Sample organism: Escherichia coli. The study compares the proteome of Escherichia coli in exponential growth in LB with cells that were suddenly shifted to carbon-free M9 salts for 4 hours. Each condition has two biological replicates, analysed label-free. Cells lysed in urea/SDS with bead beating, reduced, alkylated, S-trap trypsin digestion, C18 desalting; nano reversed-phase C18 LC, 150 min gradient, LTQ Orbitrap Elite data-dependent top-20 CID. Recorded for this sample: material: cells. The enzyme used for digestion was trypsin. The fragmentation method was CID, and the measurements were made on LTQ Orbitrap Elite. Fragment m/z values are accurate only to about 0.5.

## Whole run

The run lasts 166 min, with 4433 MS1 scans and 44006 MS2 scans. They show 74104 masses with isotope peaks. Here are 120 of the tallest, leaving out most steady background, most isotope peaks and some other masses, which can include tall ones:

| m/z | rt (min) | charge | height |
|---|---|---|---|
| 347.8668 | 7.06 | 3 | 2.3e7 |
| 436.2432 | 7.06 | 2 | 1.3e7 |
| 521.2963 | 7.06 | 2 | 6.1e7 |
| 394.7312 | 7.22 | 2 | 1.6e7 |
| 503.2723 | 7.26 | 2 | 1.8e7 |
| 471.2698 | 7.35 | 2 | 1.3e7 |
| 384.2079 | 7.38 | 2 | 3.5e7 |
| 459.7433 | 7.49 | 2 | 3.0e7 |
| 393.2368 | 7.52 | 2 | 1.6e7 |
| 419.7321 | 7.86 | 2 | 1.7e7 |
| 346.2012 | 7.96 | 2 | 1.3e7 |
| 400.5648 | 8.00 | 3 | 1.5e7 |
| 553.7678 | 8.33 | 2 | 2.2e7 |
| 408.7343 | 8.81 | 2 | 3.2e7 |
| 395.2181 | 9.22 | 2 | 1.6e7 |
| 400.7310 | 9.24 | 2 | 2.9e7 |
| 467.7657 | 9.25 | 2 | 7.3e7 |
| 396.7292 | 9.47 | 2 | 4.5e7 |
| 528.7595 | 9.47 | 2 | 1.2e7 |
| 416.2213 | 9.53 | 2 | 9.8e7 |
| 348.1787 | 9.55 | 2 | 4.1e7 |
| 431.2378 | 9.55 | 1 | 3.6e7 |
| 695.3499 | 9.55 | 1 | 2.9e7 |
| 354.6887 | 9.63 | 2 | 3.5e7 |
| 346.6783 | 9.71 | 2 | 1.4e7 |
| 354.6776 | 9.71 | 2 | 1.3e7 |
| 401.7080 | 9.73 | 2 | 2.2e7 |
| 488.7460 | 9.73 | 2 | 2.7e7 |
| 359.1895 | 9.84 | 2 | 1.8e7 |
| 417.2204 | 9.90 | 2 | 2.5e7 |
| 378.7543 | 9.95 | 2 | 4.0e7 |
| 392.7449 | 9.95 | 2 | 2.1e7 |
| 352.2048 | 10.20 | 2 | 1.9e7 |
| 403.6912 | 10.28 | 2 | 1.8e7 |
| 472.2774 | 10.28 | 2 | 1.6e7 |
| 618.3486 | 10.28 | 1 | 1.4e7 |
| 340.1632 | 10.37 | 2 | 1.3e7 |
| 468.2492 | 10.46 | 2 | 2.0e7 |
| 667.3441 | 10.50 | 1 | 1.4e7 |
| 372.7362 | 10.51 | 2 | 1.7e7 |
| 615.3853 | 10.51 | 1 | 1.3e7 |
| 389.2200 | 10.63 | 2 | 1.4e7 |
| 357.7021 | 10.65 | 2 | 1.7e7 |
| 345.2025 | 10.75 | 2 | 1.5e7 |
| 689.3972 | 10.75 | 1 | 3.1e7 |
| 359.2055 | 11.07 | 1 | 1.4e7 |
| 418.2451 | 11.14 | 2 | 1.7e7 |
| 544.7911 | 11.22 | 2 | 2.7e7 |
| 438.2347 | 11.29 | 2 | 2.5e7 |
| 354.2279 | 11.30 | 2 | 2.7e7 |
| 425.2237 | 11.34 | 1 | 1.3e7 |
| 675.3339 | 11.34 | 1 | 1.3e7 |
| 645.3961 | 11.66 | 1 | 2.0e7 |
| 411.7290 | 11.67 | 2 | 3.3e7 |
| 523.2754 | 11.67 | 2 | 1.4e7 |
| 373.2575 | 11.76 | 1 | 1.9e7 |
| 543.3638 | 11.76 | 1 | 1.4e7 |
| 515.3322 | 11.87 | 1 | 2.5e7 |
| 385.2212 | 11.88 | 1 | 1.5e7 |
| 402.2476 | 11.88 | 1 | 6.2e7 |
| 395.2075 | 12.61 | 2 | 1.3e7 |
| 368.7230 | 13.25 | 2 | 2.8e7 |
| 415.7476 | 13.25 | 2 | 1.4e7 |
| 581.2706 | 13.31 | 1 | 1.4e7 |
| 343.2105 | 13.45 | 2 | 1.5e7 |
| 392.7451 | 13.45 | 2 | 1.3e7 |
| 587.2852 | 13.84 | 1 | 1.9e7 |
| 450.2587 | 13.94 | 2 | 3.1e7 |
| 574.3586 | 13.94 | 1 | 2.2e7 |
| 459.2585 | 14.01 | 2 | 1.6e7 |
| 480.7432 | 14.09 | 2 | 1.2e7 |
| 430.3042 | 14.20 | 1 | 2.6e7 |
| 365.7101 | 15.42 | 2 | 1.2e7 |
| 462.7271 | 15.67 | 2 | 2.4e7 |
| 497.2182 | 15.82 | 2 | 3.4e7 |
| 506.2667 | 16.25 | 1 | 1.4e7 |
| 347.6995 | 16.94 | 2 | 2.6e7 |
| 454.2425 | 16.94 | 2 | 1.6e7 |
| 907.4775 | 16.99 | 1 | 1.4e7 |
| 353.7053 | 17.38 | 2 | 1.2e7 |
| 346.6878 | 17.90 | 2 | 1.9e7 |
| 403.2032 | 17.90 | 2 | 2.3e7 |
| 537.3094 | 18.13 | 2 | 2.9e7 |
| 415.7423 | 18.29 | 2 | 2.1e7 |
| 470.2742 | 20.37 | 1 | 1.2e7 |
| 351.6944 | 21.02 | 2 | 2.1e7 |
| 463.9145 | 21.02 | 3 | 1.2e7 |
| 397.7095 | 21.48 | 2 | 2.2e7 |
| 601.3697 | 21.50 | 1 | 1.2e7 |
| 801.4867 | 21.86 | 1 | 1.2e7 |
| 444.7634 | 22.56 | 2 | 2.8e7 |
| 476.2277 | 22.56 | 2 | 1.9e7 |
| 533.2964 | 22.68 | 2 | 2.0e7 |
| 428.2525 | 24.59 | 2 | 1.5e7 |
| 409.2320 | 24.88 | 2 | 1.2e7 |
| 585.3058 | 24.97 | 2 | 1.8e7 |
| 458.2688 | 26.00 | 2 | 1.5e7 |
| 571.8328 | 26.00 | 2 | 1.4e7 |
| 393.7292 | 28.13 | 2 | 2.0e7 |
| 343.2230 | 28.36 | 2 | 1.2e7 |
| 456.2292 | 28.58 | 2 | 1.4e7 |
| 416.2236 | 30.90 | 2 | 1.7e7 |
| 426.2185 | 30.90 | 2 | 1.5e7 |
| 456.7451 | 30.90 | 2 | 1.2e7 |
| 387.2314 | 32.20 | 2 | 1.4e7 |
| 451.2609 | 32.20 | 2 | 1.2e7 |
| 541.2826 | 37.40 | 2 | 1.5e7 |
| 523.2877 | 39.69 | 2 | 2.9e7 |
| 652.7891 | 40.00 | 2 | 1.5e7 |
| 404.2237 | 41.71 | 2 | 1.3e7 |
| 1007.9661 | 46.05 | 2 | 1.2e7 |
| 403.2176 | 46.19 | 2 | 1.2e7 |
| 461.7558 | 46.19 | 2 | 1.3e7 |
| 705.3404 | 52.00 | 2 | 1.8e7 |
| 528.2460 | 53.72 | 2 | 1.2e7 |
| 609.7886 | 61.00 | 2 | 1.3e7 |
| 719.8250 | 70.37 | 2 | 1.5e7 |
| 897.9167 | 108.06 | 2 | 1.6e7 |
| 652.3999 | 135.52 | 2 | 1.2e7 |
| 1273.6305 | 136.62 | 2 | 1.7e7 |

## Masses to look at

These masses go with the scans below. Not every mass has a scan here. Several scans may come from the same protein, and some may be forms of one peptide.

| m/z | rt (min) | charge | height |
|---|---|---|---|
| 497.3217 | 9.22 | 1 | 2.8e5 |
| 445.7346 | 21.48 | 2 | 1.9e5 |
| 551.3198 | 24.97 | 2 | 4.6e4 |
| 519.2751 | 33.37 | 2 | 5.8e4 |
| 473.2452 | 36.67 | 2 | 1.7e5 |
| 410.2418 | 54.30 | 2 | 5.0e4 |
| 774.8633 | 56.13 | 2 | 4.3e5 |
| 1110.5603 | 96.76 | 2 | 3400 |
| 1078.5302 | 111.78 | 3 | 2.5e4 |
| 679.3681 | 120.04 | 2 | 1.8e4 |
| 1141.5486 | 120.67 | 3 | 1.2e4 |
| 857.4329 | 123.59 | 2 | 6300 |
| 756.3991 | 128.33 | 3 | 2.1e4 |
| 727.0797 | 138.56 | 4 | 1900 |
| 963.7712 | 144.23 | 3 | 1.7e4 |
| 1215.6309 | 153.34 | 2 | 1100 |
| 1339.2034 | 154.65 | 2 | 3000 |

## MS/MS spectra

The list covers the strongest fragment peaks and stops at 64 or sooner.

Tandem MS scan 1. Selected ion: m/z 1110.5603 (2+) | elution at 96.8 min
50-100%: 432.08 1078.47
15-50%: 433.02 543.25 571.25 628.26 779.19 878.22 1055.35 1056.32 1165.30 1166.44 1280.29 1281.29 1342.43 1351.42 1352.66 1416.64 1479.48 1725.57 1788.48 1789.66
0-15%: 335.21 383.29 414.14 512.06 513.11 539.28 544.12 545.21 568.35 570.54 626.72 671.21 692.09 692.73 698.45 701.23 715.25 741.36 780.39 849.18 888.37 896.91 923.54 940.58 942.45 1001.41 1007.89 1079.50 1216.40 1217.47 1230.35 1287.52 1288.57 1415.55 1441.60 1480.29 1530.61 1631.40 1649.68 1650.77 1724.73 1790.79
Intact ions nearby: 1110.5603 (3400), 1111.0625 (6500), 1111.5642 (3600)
Best candidate: DALEAAGLKADSAEVSM[Oxidation]IPSTK (almost certain, 99%)
Labelled peaks: [(335.21, "y3"), (414.14, "y4-H2O"), (432.08, "y4"), (433.02, "y4 13C"), (543.25, "a6"), (545.21, "y5"), (571.25, "b6"), (628.26, "b7"), (692.09, "y6"), (741.36, "b8"), (779.19, "y7"), (780.39, "y7 13C"), (878.22, "y8"), (1055.35, "b11"), (1056.32, "b11 13C"), (1078.47, "y10"), (1079.50, "y10 13C"), (1165.30, "y11"), (1166.44, "y11 13C"), (1280.29, "y12"), (1281.29, "y12 13C"), (1342.43, "b14"), (1351.42, "y13"), (1441.60, "b15"), (1479.48, "y14"), (1480.29, "y14 13C"), (1649.68, "y16"), (1650.77, "y16 13C"), (1788.48, "b18")]

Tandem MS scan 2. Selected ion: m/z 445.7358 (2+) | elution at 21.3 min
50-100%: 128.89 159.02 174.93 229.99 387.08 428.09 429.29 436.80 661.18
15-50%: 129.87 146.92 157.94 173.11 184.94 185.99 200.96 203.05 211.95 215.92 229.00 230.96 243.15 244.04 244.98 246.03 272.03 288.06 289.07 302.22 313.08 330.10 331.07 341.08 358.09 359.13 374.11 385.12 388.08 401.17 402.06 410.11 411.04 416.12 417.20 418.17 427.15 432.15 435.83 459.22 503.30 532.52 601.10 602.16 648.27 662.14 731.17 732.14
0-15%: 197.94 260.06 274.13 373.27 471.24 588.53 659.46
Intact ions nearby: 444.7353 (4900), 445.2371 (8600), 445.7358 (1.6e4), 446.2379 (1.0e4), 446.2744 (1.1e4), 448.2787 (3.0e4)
Best candidate: QTESQAVK (highly likely, 90%)
Labelled peaks: [(146.92, "y1"), (211.95, "b2-H2O"), (229.99, "b2"), (331.07, "a3"), (341.08, "b3-H2O"), (359.13, "b3"), (436.80, "p-H2O 2+"), (661.18, "y6"), (662.14, "y6 13C")]

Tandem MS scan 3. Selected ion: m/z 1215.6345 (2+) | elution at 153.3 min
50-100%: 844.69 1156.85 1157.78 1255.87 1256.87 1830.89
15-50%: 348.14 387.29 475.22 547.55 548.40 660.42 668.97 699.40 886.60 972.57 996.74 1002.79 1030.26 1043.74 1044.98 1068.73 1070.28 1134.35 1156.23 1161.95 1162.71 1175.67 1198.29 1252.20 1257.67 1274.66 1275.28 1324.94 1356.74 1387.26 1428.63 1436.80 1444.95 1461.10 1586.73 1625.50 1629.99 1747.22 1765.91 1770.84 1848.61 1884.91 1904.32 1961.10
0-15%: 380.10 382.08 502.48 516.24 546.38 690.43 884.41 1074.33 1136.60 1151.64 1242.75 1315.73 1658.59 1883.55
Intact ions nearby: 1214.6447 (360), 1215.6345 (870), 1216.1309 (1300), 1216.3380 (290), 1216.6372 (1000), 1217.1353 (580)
Best candidate: [Formyl]-ANDAAGDGTTTATVLAQAIITEGLK (less likely, 30%)
Labelled peaks: [(382.08, "b4-H2O"), (547.55, "y5"), (660.42, "y6"), (844.69, "y8"), (884.41, "b10-H2O"), (972.57, "y9"), (1043.74, "y10"), (1074.33, "b12"), (1156.85, "y11"), (1175.67, "b13"), (1255.87, "y12"), (1256.87, "y12 13C"), (1274.66, "b14"), (1356.74, "y13"), (1586.73, "b17"), (1629.99, "y16"), (1770.84, "b19")]

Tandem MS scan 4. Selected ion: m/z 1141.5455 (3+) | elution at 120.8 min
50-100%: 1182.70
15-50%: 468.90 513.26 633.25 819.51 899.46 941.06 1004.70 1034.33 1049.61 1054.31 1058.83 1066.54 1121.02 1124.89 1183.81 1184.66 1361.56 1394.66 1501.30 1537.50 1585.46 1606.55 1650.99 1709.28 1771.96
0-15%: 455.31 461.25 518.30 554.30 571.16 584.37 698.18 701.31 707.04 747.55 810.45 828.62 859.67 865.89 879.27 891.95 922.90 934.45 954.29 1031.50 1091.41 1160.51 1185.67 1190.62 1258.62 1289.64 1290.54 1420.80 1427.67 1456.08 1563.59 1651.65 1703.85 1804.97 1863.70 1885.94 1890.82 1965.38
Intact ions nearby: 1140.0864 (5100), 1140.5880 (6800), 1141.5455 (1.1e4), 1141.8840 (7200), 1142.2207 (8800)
Best candidate: HDFIANGGELKPQEN[Deamidated]PNAQAIQDDLKDIDSE (about even, 50%) / HDFIANGGELKPQ[Deamidated]ENPNAQAIQDDLKDIDSE (less likely, 15%) / HDFIANGGELKPQENPN[Deamidated]AQAIQDDLKDIDSE (less likely, 10%)
Localization is not certain.
Labelled peaks, taking the likeliest candidate: [(513.26, "b4"), (584.37, "b5"), (819.51, "y7"), (934.45, "y8"), (1031.50, "b19 2+ or y9-H2O"), (1049.61, "y9"), (1054.31, "b10"), (1121.02, "y20 2+"), (1160.51, "y10-NH3"), (1182.70, "b11"), (1183.81, "b11 13C"), (1361.56, "y12"), (1456.08, "y27 2+"), (1537.50, "b28 2+"), (1771.96, "y16")]

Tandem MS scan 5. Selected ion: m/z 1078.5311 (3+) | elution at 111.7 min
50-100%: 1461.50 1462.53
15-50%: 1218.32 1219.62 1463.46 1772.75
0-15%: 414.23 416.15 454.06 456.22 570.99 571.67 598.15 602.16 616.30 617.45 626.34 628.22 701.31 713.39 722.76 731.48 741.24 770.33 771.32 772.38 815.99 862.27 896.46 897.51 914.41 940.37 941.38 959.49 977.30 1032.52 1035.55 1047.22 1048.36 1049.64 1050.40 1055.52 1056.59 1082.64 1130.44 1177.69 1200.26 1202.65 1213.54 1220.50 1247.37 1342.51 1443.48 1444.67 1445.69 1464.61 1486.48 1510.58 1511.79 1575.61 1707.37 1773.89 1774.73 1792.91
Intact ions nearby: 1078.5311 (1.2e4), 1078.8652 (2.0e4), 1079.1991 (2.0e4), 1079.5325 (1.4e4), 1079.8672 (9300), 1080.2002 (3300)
Relative to scan 1, the neutral mass is about 1013.47 Da heavier. Shared peaks include that scan's b7, b8, b11 and b14.
Best candidate: DALEAAGLKADSAEVSMIPSTKADMDAETAPK (almost certain, 99%)
Labelled peaks: [(416.15, "y4"), (571.67, "b12 2+"), (616.30, "y6"), (617.45, "y6 13C"), (628.22, "b7"), (731.48, "y14 2+"), (741.24, "b8"), (862.27, "y8"), (940.37, "b10"), (941.38, "b10 13C"), (977.30, "y9"), (1048.36, "y10"), (1055.52, "b11"), (1056.59, "b11 13C"), (1213.54, "b13"), (1342.51, "b14"), (1461.50, "y14"), (1462.53, "y14 13C"), (1772.75, "b18"), (1773.89, "b18 13C")]

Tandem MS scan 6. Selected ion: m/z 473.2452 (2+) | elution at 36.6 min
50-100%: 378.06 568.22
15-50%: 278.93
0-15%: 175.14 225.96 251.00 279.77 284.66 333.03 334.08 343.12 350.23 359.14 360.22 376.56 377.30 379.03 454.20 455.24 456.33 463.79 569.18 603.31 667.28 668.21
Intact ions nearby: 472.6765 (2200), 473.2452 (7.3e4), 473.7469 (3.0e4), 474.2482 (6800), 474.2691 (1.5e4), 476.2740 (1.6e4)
Best candidate: DYVPQPAR (almost certain, 99%)
Labelled peaks: [(175.14, "y1"), (251.00, "a2"), (278.93, "b2"), (284.66, "y5 2+"), (334.08, "y6 2+"), (343.12, "y3"), (378.06, "b3"), (379.03, "b3 13C"), (454.20, "y4-NH3"), (568.22, "y5"), (569.18, "y5 13C"), (603.31, "b5"), (667.28, "y6"), (668.21, "y6 13C")]

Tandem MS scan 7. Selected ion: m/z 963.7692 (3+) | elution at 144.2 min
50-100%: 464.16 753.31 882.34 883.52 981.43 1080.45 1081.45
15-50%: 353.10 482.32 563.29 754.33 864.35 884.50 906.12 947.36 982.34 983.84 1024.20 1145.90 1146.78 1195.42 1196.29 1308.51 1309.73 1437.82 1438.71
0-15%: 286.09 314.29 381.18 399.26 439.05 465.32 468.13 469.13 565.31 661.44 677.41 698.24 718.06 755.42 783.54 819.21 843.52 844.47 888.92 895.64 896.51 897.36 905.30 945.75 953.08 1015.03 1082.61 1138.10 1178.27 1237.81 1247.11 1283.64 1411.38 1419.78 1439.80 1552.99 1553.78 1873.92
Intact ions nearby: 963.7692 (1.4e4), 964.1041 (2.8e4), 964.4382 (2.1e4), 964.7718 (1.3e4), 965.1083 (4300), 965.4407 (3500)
Best candidate: no peptide assigned

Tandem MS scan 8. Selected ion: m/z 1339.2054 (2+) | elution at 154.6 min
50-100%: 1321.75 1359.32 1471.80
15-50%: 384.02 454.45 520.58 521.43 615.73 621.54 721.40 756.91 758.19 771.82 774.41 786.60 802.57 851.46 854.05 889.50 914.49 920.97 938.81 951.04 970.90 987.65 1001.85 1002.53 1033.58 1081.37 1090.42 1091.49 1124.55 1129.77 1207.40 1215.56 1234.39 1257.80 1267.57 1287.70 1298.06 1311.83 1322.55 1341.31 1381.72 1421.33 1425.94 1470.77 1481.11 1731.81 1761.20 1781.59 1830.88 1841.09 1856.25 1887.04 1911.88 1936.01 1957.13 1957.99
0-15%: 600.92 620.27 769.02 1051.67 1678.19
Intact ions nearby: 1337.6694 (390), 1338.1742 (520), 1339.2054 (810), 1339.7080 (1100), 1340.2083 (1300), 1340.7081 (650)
Best candidate: unassigned

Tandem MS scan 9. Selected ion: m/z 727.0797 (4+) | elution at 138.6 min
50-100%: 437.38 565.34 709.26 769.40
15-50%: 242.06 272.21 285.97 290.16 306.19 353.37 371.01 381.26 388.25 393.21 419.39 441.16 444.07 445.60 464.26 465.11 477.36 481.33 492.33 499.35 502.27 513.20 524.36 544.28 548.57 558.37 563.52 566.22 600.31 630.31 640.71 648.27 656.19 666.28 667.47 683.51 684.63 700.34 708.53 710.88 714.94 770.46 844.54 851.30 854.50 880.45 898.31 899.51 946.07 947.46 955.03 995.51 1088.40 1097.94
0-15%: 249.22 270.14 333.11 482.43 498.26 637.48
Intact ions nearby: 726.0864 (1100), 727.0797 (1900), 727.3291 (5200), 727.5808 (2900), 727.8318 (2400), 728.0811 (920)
Best candidate: EGVITVEDGTGLQDELDVVEGM[Oxidation]QFDR plus a potassium ion in place of a proton (+37.956 Da), site not determined (about even, 40%)
Labelled peaks: [(272.21, "y2-H2O"), (290.16, "y2"), (306.19, "b3-H2O"), (437.38, "y3 or b4"), (565.34, "y4"), (566.22, "y4 13C"), (637.48, "b6"), (769.40, "y6"), (770.46, "y6 13C"), (880.45, "y7-H2O"), (898.31, "y7"), (899.51, "y7 13C"), (946.07, "b18-H2O 2+"), (955.03, "b18 2+")]

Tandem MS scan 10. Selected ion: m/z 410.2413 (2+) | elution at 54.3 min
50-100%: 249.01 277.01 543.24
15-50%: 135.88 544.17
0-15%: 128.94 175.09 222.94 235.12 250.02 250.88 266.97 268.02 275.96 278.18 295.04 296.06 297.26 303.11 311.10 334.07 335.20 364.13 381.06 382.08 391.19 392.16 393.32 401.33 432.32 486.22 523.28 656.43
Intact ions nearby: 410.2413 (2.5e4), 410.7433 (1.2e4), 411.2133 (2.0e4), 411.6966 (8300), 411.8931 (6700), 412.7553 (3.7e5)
Best candidate: YLGPTIR (highly likely, 95%)
Labelled peaks: [(175.09, "y1"), (249.01, "a2"), (277.01, "b2"), (334.07, "b3"), (401.33, "p-H2O 2+"), (486.22, "y4"), (543.24, "y5"), (544.17, "y5 13C"), (656.43, "y6")]

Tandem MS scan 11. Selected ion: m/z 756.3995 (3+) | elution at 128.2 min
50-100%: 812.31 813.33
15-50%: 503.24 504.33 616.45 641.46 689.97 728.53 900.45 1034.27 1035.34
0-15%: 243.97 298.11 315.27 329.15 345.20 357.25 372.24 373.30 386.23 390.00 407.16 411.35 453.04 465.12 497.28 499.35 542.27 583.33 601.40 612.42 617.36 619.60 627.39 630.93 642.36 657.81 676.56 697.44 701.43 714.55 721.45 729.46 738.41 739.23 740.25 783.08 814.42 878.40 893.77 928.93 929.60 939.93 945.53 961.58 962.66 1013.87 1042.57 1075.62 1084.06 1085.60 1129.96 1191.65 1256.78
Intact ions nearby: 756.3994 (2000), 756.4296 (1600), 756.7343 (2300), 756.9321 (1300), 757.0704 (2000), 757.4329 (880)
Best candidate: SLPIPNHYGVDDFPVIIQDK (highly likely, 90%)
Labelled peaks: [(298.11, "b3"), (372.24, "y3-H2O"), (390.00, "y3"), (411.35, "b4"), (503.24, "y4"), (616.45, "y5"), (617.36, "y5 13C"), (689.97, "y18 3+"), (697.44, "y6-H2O"), (728.53, "b13 2+"), (812.31, "y7"), (813.33, "y7 13C"), (928.93, "y16 2+"), (961.58, "b9-H2O"), (1034.27, "y18 2+")]

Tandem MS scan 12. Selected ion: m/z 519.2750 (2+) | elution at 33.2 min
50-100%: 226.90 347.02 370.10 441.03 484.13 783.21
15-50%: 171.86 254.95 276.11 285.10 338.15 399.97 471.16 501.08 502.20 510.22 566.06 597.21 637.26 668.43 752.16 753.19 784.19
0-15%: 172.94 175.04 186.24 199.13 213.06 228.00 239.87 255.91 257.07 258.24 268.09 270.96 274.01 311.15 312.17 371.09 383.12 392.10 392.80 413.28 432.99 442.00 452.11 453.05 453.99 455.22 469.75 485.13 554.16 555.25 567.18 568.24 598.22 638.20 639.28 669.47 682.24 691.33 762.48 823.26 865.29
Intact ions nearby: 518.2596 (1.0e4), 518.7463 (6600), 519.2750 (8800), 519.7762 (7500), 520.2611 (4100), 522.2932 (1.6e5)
Best candidate: [Delta:H(2)C(2)]-VEDALHATR (more likely than not, 75%)
Labelled peaks: [(175.04, "y1"), (226.90, "a2"), (254.95, "b2"), (276.11, "y2"), (347.02, "y3"), (370.10, "b3"), (371.09, "b3 13C"), (392.10, "y7 2+"), (441.03, "b4"), (442.00, "b4 13C"), (484.13, "y4"), (485.13, "y4 13C"), (510.22, "p-H2O 2+"), (554.16, "b5"), (597.21, "y5"), (598.22, "y5 13C"), (668.43, "y6"), (691.33, "b6"), (783.21, "y7"), (784.19, "y7 13C")]

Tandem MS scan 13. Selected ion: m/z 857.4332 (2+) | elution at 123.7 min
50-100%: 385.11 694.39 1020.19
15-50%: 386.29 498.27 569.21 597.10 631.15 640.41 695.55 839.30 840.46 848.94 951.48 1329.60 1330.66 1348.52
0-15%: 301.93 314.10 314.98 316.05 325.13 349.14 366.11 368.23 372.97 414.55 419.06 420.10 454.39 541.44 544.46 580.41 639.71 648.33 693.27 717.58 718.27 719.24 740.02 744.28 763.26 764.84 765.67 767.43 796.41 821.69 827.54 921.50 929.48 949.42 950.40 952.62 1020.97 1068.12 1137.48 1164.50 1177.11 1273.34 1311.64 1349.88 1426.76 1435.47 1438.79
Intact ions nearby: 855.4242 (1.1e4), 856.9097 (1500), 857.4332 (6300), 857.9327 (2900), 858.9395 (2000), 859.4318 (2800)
Best candidate: M[Oxidation]MSPNADWAPVLPIR (more likely than not, 65%) / MM[Oxidation]SPNADWAPVLPIR (less likely, 35%)
Localization is not certain.
Labelled peaks, taking the likeliest candidate: [(366.11, "b3"), (368.23, "y3-NH3"), (385.11, "y3"), (386.29, "y3 13C"), (498.27, "y4"), (569.21, "y10 2+"), (580.41, "y5-NH3"), (597.10, "y5"), (631.15, "b6-NH3"), (648.33, "b6"), (694.39, "y6"), (695.55, "y6 13C"), (718.27, "y13 2+"), (763.26, "b7"), (765.67, "y7"), (949.42, "b8"), (951.48, "y8"), (952.62, "y8 13C"), (1020.19, "b9"), (1137.48, "y10"), (1311.64, "b12-H2O"), (1329.60, "b12"), (1330.66, "b12 13C"), (1348.52, "y12"), (1426.76, "b13"), (1435.47, "y13")]

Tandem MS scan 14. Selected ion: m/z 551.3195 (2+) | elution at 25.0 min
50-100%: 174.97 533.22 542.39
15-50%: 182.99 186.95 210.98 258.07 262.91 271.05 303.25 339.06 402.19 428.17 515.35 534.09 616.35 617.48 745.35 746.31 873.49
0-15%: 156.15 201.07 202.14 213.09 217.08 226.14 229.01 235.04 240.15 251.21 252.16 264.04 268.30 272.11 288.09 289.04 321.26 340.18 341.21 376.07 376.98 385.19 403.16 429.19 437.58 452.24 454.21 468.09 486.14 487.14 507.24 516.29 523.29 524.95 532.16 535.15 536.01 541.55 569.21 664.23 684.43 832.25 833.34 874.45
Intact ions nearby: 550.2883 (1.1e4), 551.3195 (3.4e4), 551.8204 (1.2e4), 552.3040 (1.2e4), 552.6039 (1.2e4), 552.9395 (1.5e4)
Best candidate: EVQETIVKR (almost certain, 99%)
Labelled peaks: [(174.97, "y1"), (201.07, "a2"), (210.98, "b2-H2O"), (229.01, "b2"), (258.07, "y4 2+"), (303.25, "y2"), (339.06, "b3-H2O"), (385.19, "y3-NH3"), (402.19, "y3"), (403.16, "y3 13C"), (468.09, "b4-H2O"), (486.14, "b4"), (515.35, "y4"), (542.39, "p-H2O 2+"), (569.21, "b5-H2O"), (616.35, "y5"), (617.48, "y5 13C"), (745.35, "y6"), (746.31, "y6 13C"), (873.49, "y7"), (874.45, "y7 13C")]

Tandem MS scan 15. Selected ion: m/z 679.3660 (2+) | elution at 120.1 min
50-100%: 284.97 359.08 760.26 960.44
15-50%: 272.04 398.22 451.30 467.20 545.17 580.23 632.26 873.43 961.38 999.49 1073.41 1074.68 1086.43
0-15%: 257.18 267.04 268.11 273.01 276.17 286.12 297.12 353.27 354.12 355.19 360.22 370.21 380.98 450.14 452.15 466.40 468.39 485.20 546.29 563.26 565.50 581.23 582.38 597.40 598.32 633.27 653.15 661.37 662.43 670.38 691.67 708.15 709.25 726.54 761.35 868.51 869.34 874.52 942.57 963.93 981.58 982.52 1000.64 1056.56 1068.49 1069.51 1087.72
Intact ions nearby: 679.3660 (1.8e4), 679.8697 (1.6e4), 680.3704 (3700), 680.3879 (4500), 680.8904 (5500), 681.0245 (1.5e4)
Best candidate: NGLLSIQSWSPR (almost certain, 99%)
Labelled peaks: [(257.18, "a3"), (267.04, "b3-H2O"), (268.11, "b3-NH3"), (272.04, "y2"), (284.97, "b3"), (359.08, "y3"), (360.22, "y3 13C"), (370.21, "a4"), (398.22, "b4"), (467.20, "b5-H2O"), (468.39, "b5-H2O 13C"), (485.20, "b5"), (545.17, "y4"), (546.29, "y4 13C"), (580.23, "b6-H2O"), (598.32, "b6"), (632.26, "y5"), (633.27, "y5 13C"), (670.38, "p-H2O 2+"), (709.25, "b7-NH3"), (760.26, "y6"), (761.35, "y6 13C"), (873.43, "y7"), (874.52, "y7 13C"), (960.44, "y8"), (961.38, "y8 13C"), (999.49, "b9"), (1000.64, "b9 13C"), (1056.56, "y9-NH3"), (1068.49, "b10-H2O"), (1073.41, "y9"), (1086.43, "b10")]

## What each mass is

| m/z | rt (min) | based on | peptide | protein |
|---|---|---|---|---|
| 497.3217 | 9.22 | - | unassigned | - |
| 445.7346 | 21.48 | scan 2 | QTESQAVK | a variant or close relative of udp |
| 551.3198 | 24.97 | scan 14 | EVQETIVKR | pncB |
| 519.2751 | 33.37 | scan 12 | [Delta:H(2)C(2)]-VEDALHATR (uncertain) | groEL, if the peptide is right |
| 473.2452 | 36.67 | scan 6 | DYVPQPAR | mlaA |
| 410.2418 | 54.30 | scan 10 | YLGPTIR | ftsP |
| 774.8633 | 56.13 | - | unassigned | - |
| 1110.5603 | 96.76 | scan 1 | DALEAAGLKADSAEVSM[Oxidation]IPSTK | yebC |
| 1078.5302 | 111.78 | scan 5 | DALEAAGLKADSAEVSMIPSTKADMDAETAPK | yebC |
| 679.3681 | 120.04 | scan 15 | NGLLSIQSWSPR | trmD |
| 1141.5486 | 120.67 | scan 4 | HDFIANGGELKPQEN[Deamidated]PNAQAIQDDLKDIDSE (uncertain) | mlaA, if the peptide is right |
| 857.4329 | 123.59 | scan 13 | M[Oxidation]MSPNADWAPVLPIR (site uncertain) | ftsP |
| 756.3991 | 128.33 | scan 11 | SLPIPNHYGVDDFPVIIQDK | ftsP |
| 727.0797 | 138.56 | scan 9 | EGVITVEDGTGLQDELDVVEGM[Oxidation]QFDR and a potassium ion in place of a proton (+37.956 Da), position not fixed by the fragments (only a guess) | groEL, if the peptide is right |
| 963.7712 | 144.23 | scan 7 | unassigned | - |
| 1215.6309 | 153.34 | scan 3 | [Formyl]-ANDAAGDGTTTATVLAQAIITEGLK (only a guess) | groEL, if the peptide is right |
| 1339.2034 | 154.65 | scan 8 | unassigned | - |

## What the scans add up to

- Scans 1 and 5: 2 peptides of Probable transcriptional regulatory protein YebC (yebC, P0A8A0). These scans cover residues 184-215 of its 246 residues.
- Scans 10, 11 and 13: 3 peptides of Cell division protein FtsP (ftsP, P26648). These scans cover residues 74-80, 119-133 and 170-189 of its 470 residues.